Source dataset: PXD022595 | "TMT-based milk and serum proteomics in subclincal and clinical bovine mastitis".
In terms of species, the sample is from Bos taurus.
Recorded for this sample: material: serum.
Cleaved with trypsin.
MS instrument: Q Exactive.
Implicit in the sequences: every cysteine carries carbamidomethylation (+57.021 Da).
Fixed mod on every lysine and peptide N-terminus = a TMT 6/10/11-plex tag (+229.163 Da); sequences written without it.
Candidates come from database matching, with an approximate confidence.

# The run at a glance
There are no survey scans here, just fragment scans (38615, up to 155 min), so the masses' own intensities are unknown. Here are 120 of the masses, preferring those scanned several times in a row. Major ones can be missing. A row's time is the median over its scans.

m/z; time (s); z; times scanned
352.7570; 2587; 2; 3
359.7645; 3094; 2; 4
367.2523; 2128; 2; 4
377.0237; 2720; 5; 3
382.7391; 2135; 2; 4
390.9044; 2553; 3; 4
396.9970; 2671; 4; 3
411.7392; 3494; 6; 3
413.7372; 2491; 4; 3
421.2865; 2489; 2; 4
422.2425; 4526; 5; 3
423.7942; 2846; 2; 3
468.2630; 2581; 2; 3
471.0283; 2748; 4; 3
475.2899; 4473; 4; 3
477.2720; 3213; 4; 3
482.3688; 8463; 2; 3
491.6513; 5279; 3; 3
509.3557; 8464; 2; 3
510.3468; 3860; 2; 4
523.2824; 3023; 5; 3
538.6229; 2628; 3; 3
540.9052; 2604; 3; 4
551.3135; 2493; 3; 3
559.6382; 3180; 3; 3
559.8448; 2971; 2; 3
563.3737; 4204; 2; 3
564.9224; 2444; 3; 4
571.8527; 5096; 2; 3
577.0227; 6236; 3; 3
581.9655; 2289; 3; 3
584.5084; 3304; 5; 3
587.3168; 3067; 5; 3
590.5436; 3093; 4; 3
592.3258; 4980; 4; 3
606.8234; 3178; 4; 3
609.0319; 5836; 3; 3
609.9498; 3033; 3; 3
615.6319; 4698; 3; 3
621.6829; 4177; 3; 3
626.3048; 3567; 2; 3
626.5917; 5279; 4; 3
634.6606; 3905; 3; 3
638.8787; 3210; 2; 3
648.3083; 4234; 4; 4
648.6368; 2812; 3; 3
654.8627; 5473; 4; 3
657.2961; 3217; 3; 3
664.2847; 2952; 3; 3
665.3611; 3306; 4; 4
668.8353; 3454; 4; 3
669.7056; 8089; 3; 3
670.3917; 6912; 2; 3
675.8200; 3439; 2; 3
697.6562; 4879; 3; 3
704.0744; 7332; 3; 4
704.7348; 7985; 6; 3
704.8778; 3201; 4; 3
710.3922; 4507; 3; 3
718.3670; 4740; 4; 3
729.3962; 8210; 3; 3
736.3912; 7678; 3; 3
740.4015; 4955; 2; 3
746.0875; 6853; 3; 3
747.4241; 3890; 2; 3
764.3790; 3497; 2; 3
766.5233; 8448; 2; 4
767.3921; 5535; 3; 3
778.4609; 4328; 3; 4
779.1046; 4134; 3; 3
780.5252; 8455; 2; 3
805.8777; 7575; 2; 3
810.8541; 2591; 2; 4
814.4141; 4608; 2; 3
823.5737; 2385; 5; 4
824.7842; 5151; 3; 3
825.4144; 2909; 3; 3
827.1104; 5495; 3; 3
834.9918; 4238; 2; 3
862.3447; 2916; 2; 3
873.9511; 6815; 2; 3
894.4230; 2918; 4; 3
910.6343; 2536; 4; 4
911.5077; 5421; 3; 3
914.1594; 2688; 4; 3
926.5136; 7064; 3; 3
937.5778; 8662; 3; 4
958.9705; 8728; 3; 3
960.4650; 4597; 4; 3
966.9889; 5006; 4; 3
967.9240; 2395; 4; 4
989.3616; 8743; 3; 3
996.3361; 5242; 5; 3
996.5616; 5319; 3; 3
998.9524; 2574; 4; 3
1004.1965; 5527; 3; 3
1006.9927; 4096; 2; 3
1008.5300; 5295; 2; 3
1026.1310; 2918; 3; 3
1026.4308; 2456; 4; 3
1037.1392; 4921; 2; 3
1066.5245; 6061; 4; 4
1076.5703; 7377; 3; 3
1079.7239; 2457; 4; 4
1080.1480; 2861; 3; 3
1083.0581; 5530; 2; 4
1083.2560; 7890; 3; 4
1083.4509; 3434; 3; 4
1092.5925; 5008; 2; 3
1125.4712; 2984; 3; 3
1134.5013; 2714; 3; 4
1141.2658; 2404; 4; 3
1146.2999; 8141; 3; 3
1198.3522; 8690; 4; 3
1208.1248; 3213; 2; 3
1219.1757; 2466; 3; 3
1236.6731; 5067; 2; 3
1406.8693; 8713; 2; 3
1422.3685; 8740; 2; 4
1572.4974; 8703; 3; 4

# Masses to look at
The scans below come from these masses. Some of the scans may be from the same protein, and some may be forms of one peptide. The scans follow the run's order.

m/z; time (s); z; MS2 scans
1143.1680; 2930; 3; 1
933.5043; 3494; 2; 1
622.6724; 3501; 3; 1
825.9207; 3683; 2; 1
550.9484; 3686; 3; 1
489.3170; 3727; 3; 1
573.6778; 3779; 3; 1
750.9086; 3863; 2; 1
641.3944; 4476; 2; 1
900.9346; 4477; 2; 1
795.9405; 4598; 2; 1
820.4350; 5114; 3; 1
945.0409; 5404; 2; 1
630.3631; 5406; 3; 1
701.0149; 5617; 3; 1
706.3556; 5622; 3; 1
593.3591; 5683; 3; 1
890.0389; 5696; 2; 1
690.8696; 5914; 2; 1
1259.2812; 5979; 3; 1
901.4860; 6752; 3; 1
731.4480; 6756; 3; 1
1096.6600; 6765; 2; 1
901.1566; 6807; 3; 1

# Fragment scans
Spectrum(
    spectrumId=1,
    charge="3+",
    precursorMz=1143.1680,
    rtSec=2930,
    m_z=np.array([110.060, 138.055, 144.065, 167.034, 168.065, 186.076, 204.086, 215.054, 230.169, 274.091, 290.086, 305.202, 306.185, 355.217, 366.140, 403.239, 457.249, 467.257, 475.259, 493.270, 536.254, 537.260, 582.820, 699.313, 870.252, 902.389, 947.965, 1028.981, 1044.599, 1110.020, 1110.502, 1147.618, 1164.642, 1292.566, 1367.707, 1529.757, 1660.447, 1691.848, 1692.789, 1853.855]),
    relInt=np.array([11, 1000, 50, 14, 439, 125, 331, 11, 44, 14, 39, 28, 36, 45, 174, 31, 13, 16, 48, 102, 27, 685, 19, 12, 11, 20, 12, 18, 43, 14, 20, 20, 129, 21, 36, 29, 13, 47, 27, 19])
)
Proposed sequence: no confident match

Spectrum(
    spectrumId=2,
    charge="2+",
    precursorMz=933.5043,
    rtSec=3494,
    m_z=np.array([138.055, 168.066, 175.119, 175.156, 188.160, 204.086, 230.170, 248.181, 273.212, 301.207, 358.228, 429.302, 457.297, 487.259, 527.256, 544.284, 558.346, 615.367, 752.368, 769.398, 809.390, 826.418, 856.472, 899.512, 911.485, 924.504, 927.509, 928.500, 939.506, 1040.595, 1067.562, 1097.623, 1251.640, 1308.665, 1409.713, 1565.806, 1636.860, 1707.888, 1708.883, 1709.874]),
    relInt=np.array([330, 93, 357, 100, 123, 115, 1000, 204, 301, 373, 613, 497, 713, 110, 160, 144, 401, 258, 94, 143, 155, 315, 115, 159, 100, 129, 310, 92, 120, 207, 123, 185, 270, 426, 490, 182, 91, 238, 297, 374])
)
Proposed sequence: AGVTGPSGAIGPQGPSGAR
Confidence: 99%
Ion assignments:
230.170 intact tag
457.297 b3
358.228 b2
429.302 a3
1409.713 y16
1308.665 y15
558.346 b4
301.207 b1
175.119 y1
826.418 y9
927.509 b9
273.212 a1
1251.640 y14
615.367 b5
1040.595 b10
1097.623 b11
1565.806 y18
527.256 y6-NH3
899.512 a9
809.390 y9-NH3
544.284 y6
769.398 y8
924.504 prec-H2O++
1067.562 y12
939.506 y10
856.472 b8
487.259 y5
752.368 y8-NH3

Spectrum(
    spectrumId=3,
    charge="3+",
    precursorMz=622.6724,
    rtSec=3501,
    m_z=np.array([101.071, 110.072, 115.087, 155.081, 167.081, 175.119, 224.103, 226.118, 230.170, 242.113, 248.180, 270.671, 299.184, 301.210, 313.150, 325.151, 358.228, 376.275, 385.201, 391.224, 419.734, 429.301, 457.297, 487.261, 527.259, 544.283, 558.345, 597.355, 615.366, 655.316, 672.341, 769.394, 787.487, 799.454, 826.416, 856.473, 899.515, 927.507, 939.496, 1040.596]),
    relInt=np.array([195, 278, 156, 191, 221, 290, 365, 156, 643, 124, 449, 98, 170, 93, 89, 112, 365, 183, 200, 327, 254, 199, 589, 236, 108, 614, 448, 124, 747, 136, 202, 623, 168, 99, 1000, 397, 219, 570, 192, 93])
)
Same neutral mass as scan 2, in a different charge state and at about the same time. The peaks in common include that scan's b9, b10, y1, y5, y6, y8, y9 and y10.
Proposed sequence: AGVTGPSGAIGPQGPSGAR
Confidence: 99%
Ion assignments:
826.416 y9
615.366 b5
230.170 intact tag
769.394 y8
544.283 y6
457.297 b3
927.507 b9
558.345 b4
856.473 b8
224.103 int(GPS-H2O)
358.228 b2
175.119 y1
487.261 y5
899.515 a9
672.341 y7
385.201 y8++
429.301 a3
101.071 Q immonium
939.496 y10
155.081 int(GP)
226.118 int(PQ)
655.316 y7-NH3
242.113 int(GPS)
597.355 b5-H2O
527.259 y6-NH3
799.454 b7
1040.596 b10
301.210 b1
313.150 int(PSGA)

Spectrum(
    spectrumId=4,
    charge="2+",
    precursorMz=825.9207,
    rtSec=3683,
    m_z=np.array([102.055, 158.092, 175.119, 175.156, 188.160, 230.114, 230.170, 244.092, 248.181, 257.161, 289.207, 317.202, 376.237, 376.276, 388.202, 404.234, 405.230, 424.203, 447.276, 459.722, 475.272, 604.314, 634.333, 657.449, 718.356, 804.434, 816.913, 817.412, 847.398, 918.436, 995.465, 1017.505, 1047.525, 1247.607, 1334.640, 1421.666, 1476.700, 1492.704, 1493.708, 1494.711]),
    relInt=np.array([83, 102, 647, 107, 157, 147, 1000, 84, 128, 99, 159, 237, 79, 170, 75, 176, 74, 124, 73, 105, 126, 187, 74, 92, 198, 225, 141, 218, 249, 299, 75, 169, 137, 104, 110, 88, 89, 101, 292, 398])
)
Proposed sequence: SSAENEAVTQMVR
Confidence: 99%
Ion assignments:
230.170 intact tag
175.119 y1
918.436 b7
847.398 b6
317.202 b1
804.434 y7
817.412 prec-NH3++
718.356 b5
604.314 b4
404.234 b2
1017.505 b8
289.207 a1
230.114 int(TQ)
816.913 prec-H2O++
1047.525 y9
475.272 b3
1334.640 y12
1247.607 y11
158.092 y1-NH3
257.161 y2-NH3
244.092 int(EN)
102.055 E immonium
376.237 a2
388.202 y3-NH3
405.230 y3
634.333 y5
447.276 a3

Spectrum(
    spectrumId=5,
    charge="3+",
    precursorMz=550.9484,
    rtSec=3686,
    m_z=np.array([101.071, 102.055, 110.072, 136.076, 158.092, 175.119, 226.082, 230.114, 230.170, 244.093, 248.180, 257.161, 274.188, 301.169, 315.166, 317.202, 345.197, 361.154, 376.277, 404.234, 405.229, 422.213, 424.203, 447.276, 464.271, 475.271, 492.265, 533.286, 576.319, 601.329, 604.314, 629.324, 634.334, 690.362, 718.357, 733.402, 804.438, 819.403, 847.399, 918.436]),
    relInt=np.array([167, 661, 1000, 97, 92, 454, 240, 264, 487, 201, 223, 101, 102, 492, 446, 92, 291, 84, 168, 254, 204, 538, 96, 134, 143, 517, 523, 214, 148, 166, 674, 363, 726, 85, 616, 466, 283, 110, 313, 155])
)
The same neutral mass as scan 4, in a different charge state and at about the same time. The peaks in common include scan 4's b4, b5, b6, b7, y1, y3, y5 and y7.
Proposed sequence: SSAENEAVTQMVR
Confidence: 99%
Ion assignments:
634.334 y5
604.314 b4
102.055 E immonium
718.357 b5
475.271 b3
230.170 intact tag
733.402 y6
175.119 y1
847.399 b6
804.438 y7
230.114 int(TQ)
404.234 b2
226.082 int(EN-H2O)
533.286 y4
405.229 y3
244.093 int(EN)
101.071 Q immonium
918.436 b7
576.319 a4
447.276 a3
819.403 a6
274.188 y2
257.161 y2-NH3
158.092 y1-NH3
317.202 b1
690.362 a5
361.154 int(TQM)

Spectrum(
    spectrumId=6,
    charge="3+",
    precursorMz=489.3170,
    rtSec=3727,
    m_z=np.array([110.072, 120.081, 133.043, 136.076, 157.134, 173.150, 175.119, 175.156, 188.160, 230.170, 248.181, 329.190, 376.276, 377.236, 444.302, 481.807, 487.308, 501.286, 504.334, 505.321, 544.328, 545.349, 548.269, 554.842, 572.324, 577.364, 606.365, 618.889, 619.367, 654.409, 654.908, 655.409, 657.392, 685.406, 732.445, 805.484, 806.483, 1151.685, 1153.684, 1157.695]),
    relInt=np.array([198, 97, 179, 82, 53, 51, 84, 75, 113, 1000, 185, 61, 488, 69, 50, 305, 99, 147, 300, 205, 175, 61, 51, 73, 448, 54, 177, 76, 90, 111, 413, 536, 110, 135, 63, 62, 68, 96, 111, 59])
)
Proposed sequence: KFLDAGK
Confidence: 80%
Ion assignments:
230.170 intact tag
376.276 y1
481.807 b4++
504.334 y3
487.308 y3-NH3
120.081 F immonium
619.367 y4
732.445 y5

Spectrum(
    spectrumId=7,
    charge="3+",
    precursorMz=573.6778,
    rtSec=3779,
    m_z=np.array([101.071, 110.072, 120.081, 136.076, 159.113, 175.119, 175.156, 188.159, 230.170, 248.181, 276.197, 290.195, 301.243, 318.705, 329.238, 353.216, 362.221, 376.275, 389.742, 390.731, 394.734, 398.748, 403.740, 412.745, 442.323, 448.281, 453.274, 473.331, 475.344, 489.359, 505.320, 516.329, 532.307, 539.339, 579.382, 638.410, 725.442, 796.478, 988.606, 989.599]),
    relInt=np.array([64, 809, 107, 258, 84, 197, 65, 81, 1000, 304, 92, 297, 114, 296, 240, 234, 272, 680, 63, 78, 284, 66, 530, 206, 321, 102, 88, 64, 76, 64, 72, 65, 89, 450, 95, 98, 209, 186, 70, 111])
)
Proposed sequence: VLHGSTVASVYK
Confidence: 99%
Ion assignments:
230.170 intact tag
110.072 H immonium
376.275 y1
403.740 b6-H2O++
539.339 y2
442.323 b2
290.195 b3++
318.705 b4++
362.221 b5++
136.076 Y immonium
329.238 b1
353.216 b5-H2O++
725.442 y4
412.745 b6++
796.478 y5
301.243 a1
448.281 y6++
638.410 y3
579.382 b3
532.307 b9-H2O++
453.274 b7-H2O++

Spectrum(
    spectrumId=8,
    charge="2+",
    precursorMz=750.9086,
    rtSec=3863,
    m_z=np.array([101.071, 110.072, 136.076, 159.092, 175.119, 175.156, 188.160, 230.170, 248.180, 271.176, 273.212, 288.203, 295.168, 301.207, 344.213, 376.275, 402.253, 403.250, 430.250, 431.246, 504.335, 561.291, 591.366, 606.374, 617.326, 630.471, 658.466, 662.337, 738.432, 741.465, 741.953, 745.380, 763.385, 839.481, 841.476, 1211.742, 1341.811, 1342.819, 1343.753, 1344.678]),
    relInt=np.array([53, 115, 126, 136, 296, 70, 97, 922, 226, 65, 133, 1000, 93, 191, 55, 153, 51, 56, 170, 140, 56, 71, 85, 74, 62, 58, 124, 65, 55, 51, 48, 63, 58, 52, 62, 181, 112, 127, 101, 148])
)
Proposed sequence: AEMTTFSQK
Confidence: 99%
Ion assignments:
230.170 intact tag
301.207 b1
430.250 b2
376.275 y1
273.212 a1
591.366 y3
561.291 b3
662.337 b4
745.380 b5-H2O
763.385 b5
504.335 y2
738.432 y4
101.071 Q immonium
839.481 y5
402.253 a2

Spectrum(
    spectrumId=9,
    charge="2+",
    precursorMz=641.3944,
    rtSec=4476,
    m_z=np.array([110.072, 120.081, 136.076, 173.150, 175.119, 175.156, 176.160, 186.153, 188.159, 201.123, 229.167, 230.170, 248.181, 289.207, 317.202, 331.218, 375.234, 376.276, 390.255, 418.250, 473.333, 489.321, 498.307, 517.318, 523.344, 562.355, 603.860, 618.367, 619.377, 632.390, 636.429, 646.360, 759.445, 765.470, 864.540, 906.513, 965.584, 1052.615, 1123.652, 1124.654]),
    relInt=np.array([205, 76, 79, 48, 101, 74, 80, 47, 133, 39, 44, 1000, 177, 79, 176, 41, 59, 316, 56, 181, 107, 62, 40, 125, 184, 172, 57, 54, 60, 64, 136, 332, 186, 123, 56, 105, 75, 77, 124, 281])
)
Proposed sequence: STVELFK
Confidence: 99%
Ion assignments:
230.170 intact tag
646.360 b4
376.276 y1
759.445 b5
523.344 y2
418.250 b2
317.202 b1
636.429 y3
517.318 b3
765.470 y4
906.513 b6
289.207 a1
120.081 F immonium
965.584 y6
632.390 prec-H2O++
489.321 a3
390.255 a2
864.540 y5
618.367 a4
201.123 int(TV)

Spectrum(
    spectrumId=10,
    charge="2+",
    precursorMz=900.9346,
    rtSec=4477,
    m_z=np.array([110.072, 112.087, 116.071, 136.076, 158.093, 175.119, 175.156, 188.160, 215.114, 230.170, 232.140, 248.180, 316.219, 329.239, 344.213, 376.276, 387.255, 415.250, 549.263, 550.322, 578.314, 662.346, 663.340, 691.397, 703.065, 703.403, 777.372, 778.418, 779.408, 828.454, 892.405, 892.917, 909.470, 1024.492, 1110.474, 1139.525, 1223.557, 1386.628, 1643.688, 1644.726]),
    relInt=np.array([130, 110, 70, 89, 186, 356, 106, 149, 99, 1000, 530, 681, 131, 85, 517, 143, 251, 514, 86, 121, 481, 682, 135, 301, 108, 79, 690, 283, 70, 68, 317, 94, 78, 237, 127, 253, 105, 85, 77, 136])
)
Proposed sequence: NAYLSMN[Deamidated]DISTEGR
Confidence: 99%
Ion assignments:
230.170 intact tag
777.372 y7
662.346 y6
232.140 y2
344.213 b1
415.250 b2
578.314 b3
175.119 y1
892.405 y8
691.397 b4
1139.525 b8
387.255 a2
1024.492 b7
158.093 y1-NH3
316.219 a1
1110.474 y10
550.322 a3
112.087 R-NH3 immonium
1223.557 y11
215.114 y2-NH3
136.076 Y immonium
549.263 y5
1386.628 y12
909.470 b6

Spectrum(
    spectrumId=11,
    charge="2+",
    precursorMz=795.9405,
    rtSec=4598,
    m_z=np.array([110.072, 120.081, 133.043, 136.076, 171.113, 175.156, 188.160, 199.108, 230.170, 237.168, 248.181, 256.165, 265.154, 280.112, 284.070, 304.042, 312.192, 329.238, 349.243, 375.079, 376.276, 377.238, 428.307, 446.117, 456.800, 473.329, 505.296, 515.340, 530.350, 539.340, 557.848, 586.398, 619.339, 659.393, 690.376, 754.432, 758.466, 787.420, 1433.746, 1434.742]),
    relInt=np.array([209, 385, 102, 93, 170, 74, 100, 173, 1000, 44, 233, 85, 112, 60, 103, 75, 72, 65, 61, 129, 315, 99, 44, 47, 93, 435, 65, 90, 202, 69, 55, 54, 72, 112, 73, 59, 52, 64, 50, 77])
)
Proposed sequence: FQNAFSQYK
Confidence: 99%
Ion assignments:
230.170 intact tag
120.081 F immonium
376.276 y1
377.238 b1
136.076 Y immonium
690.376 b4
619.339 b3
539.340 y2
505.296 b2
787.420 prec-NH3++
349.243 a1
754.432 y4

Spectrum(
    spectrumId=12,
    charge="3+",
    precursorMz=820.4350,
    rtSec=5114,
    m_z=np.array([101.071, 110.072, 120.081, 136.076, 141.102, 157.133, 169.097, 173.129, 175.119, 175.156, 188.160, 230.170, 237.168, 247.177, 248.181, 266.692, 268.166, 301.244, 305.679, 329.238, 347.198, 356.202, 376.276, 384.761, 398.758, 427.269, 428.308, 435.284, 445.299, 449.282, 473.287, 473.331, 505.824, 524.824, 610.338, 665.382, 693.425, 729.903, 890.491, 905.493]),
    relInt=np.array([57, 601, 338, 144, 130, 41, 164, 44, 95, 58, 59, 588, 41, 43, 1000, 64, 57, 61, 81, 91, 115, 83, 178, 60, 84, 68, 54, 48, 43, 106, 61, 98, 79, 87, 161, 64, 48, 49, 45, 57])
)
Proposed sequence: VVASGFDFAN[Deamidated]GISMSPDRK selected as M+2
Confidence: 65%
Ion assignments:
230.170 intact tag
120.081 F immonium
376.276 y1
610.338 y9++
329.238 b1
266.692 y2++
301.244 a1
905.493 b7
428.308 b2

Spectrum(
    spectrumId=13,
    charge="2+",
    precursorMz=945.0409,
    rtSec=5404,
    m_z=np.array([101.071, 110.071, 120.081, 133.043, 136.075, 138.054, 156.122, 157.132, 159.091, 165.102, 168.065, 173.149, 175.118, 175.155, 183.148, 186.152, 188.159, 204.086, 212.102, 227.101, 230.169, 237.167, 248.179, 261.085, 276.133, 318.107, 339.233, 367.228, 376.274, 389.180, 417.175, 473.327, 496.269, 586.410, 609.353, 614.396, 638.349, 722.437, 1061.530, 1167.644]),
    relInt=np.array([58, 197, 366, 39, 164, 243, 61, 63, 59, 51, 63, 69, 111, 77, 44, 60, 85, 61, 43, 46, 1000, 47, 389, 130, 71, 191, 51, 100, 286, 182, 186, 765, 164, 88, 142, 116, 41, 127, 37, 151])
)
Proposed sequence: HELLPNLNDLVAVGR
Confidence: 90%
Ion assignments:
230.169 intact tag
110.071 H immonium
496.269 b2
1167.644 y11
609.353 b3
722.437 b4
614.396 y6
175.118 y1
367.228 b1
339.233 a1
638.349 b9++

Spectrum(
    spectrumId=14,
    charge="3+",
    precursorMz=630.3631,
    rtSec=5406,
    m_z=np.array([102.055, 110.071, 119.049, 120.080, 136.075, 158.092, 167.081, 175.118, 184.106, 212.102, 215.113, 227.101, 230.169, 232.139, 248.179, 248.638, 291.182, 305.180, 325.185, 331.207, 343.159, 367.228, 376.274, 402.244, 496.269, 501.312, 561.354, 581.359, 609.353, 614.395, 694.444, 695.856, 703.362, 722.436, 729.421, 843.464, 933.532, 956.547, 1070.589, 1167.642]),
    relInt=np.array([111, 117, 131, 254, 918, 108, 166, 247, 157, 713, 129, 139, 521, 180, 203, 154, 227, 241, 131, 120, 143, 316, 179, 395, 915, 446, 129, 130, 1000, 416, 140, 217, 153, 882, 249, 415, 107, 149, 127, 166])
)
The same neutral mass as scan 13, at another charge and at about the same time. Recurring here: scan 13's b1, b2, b3, b4, y1, y6 and y11.
Proposed sequence: HELLPNLNDLVAVGR
Confidence: 99%
Ion assignments:
609.353 b3
496.269 b2
722.436 b4
212.102 int(PN)
230.169 intact tag
501.312 y5
614.395 y6
843.464 y8
402.244 y4
367.228 b1
729.421 y7
175.118 y1
305.180 b3++
232.139 y2
1167.642 y11
184.106 int(PN-CO)
248.638 b2++
956.547 y9
343.159 int(LND)
694.444 a4
325.185 int(LPN)
581.359 a3
215.113 y2-NH3
1070.589 y10
331.207 y3
110.071 H immonium
102.055 E immonium
158.092 y1-NH3
933.532 b6

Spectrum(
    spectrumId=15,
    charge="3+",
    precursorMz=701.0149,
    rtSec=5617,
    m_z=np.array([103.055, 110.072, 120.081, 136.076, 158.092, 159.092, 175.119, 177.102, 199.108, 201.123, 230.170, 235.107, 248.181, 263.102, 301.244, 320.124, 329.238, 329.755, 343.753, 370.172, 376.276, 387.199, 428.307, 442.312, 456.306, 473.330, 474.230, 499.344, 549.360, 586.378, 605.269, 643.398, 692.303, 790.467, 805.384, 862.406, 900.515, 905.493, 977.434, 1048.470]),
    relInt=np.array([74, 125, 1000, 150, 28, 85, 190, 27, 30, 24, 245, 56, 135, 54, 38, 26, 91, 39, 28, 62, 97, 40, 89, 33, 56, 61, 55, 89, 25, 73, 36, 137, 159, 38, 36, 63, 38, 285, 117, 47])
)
Proposed sequence: VVASGFDFAN[Deamidated]GISMSPDR selected as M+1
Confidence: 90%
Ion assignments:
120.081 F immonium
905.493 b7
230.170 intact tag
175.119 y1
692.303 y6
643.398 b5
977.434 y9
329.238 b1
499.344 b3
428.307 b2
586.378 b4
862.406 y8
370.172 y3-NH3
235.107 int(FD-CO)
474.230 y4
263.102 int(FD)
1048.470 y10
387.199 y3
301.244 a1
790.467 b6
805.384 y7
605.269 y5
158.092 y1-NH3
320.124 int(GFD)
201.123 int(IS)

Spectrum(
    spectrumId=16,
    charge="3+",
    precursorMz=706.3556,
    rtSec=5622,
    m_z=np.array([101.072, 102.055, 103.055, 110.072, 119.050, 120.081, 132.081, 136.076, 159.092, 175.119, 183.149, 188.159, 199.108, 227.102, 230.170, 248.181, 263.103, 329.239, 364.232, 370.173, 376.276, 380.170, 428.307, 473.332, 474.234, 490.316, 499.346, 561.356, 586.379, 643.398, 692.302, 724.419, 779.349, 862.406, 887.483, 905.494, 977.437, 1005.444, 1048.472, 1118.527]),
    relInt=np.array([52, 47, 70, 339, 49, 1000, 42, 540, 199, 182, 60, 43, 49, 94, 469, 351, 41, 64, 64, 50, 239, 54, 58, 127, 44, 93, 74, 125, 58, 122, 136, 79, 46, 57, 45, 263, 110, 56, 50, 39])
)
Proposed sequence: VVASGFDFANGISM[Oxidation]SPDR selected as M+2
Confidence: 85%
Ion assignments:
120.081 F immonium
230.170 intact tag
905.494 b7
175.119 y1
643.398 b5
499.346 b3
329.239 b1
586.379 b4
428.307 b2
370.173 y3-NH3
887.483 b7-H2O
474.234 y4

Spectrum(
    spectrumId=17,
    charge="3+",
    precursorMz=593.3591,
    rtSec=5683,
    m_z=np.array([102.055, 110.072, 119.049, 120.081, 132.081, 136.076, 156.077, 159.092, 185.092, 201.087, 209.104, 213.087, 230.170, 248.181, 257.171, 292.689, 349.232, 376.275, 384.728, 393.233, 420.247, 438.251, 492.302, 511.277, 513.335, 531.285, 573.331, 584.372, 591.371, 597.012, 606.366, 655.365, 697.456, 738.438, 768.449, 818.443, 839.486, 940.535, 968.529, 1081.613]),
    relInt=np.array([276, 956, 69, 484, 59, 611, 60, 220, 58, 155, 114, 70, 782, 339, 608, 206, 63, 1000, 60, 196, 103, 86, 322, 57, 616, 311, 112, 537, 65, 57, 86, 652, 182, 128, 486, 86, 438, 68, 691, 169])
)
Proposed sequence: YVYIAELLAHK
Confidence: 99%
Ion assignments:
376.275 y1
110.072 H immonium
230.170 intact tag
968.529 b6
655.365 b3
513.335 y2
136.076 Y immonium
257.171 y2++
584.372 y3
768.449 b4
839.486 b5
492.302 b2
102.055 E immonium
292.689 y3++
393.233 b1
697.456 y4
1081.613 b7
201.087 int(AE)
209.104 int(AH)
940.535 a6
349.232 y4++

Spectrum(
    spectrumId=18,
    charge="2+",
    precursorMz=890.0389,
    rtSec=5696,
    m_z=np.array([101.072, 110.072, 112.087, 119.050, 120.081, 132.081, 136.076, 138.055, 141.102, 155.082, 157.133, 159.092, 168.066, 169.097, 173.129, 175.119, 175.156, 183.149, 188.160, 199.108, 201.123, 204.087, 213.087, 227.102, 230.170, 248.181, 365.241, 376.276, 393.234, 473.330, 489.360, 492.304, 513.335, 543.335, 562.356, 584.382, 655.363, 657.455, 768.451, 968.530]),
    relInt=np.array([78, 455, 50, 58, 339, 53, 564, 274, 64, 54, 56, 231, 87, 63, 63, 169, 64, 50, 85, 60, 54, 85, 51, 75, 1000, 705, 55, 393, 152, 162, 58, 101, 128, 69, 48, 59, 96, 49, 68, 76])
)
Proposed sequence: YVYIAELLAHK selected as M+1
Confidence: 99%
Ion assignments:
230.170 intact tag
136.076 Y immonium
110.072 H immonium
376.276 y1
393.234 b1
513.335 y2
492.304 b2
655.363 b3
968.530 b6
768.451 b4
365.241 a1
562.356 y8++

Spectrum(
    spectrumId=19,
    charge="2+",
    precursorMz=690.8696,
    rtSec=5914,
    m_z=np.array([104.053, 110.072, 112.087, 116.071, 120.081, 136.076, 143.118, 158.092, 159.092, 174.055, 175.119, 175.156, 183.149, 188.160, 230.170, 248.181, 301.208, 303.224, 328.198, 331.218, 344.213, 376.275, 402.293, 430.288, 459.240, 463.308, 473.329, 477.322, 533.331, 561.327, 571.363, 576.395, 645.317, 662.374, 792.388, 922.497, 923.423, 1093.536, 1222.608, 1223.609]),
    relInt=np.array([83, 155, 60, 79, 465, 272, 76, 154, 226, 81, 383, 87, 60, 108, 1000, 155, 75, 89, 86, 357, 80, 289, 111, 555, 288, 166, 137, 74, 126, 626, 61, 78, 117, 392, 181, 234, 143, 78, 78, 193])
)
Proposed sequence: NDWFMLGLR
Confidence: 99%
Ion assignments:
230.170 intact tag
120.081 F immonium
175.119 y1
459.240 b2
922.497 y7
159.092 W immonium
792.388 b4
158.092 y1-NH3
923.423 b5
645.317 b3
328.198 y3-NH3
104.053 M immonium
344.213 b1
1093.536 b7
112.087 R-NH3 immonium

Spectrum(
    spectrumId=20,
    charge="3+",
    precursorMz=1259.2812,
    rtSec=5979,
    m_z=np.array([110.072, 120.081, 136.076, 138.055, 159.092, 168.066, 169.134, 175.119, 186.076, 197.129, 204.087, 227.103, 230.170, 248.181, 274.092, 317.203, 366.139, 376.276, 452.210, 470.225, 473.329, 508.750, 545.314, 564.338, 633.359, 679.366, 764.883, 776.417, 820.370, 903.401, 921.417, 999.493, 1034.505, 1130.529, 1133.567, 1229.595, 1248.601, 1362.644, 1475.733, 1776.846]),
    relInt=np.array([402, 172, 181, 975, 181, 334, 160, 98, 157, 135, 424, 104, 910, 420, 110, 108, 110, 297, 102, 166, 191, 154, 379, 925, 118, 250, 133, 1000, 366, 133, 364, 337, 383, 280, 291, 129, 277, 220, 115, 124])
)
Proposed sequence: SLDCDTLVDNISVDPVTGDLWVGCHPN[Deamidated]GMK selected as M+2
Confidence: 90%
Ion assignments:
776.417 y5
564.338 y3
230.170 intact tag
110.072 H immonium
1034.505 b7
545.314 b3
820.370 b5
921.417 b6
999.493 y16++
376.276 y1
1133.567 b8
1130.529 y8
1248.601 b9
679.366 y4
1362.644 b10
159.092 W immonium
470.225 int(PVTGD)
169.134 int(PV-CO)
197.129 int(PV)
903.401 b6-H2O
764.883 y11++
1229.595 y9
1776.846 b14
1475.733 b11
317.203 b1

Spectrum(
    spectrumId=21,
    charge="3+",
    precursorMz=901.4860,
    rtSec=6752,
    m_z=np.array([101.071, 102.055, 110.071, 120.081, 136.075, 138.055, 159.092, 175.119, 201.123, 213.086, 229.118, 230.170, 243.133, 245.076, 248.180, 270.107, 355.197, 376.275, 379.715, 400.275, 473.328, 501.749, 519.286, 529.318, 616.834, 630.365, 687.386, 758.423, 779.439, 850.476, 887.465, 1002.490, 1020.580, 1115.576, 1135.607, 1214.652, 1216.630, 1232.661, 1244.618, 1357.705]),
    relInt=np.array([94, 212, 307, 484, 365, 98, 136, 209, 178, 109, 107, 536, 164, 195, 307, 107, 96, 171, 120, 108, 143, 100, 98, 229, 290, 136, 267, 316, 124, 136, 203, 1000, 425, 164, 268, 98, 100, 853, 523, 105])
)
Proposed sequence: GIETGAEDLEILPN[Deamidated]GLAFISSGLR
Confidence: 99%
Ion assignments:
1002.490 b8
1232.661 y12
230.170 intact tag
1244.618 b10
120.081 F immonium
1020.580 y10
758.423 b6
616.834 y12++
1135.607 y11
687.386 b5
529.318 b3
102.055 E immonium
175.119 y1
887.465 b7
245.076 int(ED)
201.123 int(IS)
1115.576 b9
243.133 int(IE)
850.476 y8
630.365 b4
779.439 y7
213.086 int(PN[Deamidated])
400.275 b2
229.118 int(DL)
270.107 int(PN[Deamidated]G)
1357.705 b11
1216.630 a10
519.286 y5
1214.652 y12-H2O

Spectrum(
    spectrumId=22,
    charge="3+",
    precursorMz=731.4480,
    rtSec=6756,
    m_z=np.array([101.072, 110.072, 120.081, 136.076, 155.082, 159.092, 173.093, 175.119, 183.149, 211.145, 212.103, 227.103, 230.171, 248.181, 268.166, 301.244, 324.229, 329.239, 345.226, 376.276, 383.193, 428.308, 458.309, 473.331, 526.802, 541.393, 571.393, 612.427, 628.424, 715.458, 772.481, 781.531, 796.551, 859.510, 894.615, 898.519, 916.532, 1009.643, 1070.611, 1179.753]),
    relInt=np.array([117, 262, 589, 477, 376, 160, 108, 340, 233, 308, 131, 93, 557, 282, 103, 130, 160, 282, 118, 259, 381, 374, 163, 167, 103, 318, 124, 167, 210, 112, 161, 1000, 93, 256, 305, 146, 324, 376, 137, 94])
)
Proposed sequence: VVLSSGSGPGLDLPLILGLR
Confidence: 99%
Ion assignments:
781.531 y7
230.171 intact tag
383.193 int(PGLD)
1009.643 y9
155.082 int(GP)
428.308 b2
175.119 y1
916.532 b8
541.393 b3
211.145 int(LP)
894.615 y8
329.239 b1
859.510 b7
183.149 int(LP-CO)
628.424 b4
458.309 y4
772.481 b6
324.229 int(LPL)
898.519 b8-H2O
1070.611 b10
212.103 int(GPG)
301.244 a1
571.393 y5
345.226 y3
715.458 b5
268.166 int(PGL)
1179.753 y11

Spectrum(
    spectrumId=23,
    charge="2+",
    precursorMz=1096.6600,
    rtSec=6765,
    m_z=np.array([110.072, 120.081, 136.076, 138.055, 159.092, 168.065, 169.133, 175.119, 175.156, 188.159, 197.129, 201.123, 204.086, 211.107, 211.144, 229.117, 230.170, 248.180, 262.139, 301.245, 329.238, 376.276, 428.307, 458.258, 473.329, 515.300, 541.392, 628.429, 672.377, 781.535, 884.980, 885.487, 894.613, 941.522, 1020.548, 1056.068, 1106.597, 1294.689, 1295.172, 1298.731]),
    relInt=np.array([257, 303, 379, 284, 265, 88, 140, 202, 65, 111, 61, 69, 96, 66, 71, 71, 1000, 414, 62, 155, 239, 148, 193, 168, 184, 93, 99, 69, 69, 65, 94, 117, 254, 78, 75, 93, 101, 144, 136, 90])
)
The same neutral mass as scan 22, in a different charge state and at about the same time. Shared peaks include that scan's b1, b2, b3, b4, y1, y7 and y8.
Proposed sequence: VVLSSGSGPGLDLPLILGLR
Confidence: 90%
Ion assignments:
230.170 intact tag
894.613 y8
329.238 b1
175.119 y1
428.307 b2
301.245 a1
541.392 b3
1298.731 b12
628.429 b4
781.535 y7

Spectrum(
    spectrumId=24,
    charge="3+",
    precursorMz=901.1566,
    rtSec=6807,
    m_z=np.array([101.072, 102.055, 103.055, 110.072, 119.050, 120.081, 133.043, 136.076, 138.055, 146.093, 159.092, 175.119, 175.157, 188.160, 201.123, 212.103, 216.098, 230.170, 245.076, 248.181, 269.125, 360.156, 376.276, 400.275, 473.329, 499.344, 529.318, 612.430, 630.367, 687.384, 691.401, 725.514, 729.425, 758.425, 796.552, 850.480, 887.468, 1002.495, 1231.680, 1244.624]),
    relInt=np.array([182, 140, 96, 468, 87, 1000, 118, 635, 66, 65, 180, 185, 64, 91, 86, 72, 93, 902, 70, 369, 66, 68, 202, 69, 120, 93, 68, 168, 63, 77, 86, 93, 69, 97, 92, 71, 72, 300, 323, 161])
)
Compared with scan 21, this peptide measures about 0.99 Da lighter. Recurring here: that scan's b4, b5, b6, b7, b8, b10, y1 and y8. Moved by the same mass: that scan's y12 to 1231.680.
Proposed sequence: GIETGAEDLEILPNGLAFISSGLR
Confidence: 90%
Ion assignments:
120.081 F immonium
230.170 intact tag
1231.680 y12
1002.495 b8
175.119 y1
1244.624 b10
102.055 E immonium
758.425 b6
687.384 b5
887.468 b7
850.480 y8
729.425 y14++
400.275 b2
529.318 b3
269.125 int(PNG)
630.367 b4

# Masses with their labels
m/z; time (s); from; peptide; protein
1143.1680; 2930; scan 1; not assigned; -
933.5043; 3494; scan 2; AGVTGPSGAIGPQGPSGAR; CGN1
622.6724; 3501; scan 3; AGVTGPSGAIGPQGPSGAR; CGN1
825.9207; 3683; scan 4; SSAENEAVTQMVR; CGN1
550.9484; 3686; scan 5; SSAENEAVTQMVR; CGN1
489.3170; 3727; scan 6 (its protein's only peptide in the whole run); KFLDAGK (uncertain); PDIA3, if the peptide is right (rests on one peptide)
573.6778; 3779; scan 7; VLHGSTVASVYK; PON1
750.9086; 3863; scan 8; AEMTTFSQK; CGN1
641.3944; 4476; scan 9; STVELFK; PON1
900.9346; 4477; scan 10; NAYLSMN[Deamidated]DISTEGR; CGN1
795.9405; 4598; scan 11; FQNAFSQYK; CGN1
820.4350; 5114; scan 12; VVASGFDFAN[Deamidated]GISMSPDRK selected as M+2 (uncertain); PON1, if the peptide is right
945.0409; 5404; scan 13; HELLPNLNDLVAVGR; PON1
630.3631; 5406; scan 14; HELLPNLNDLVAVGR; PON1
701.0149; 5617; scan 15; VVASGFDFAN[Deamidated]GISMSPDR selected as M+1; PON1
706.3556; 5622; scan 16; VVASGFDFANGISM[Oxidation]SPDR selected as M+2; PON1
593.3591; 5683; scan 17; YVYIAELLAHK; PON1
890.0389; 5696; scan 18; YVYIAELLAHK selected as M+1; PON1
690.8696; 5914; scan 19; NDWFMLGLR; SHBG
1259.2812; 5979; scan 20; SLDCDTLVDNISVDPVTGDLWVGCHPN[Deamidated]GMK selected as M+2; PON1
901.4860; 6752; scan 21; GIETGAEDLEILPN[Deamidated]GLAFISSGLR; PON1
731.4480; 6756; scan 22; VVLSSGSGPGLDLPLILGLR; SHBG
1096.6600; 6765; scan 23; VVLSSGSGPGLDLPLILGLR; SHBG
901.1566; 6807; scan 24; GIETGAEDLEILPNGLAFISSGLR; PON1

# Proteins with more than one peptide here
- Scans 2, 3, 4, 5, 8, 10 and 11: 5 peptides of Conglutinin (CGN1, P23805). These scans cover residues 21-29, 174-192, 235-243, 287-299 and 304-317 of its 371 residues.
- Scans 7, 9, 13, 14, 15, 16, 17, 18, 20, 21 and 24: 7 peptides of Paraoxonase (PON1, Q2KIW1). These scans cover residues 47-70, 139-145, 161-175, 215-232, 234-244, 261-290 and 327-338 of its 355 residues. Scan 12 may belong here too.
- Scans 19, 22 and 23: 2 peptides of Sex hormone-binding globulin (SHBG, F6PWN7). These scans cover residues 116-124 and 309-328 of its 425 residues.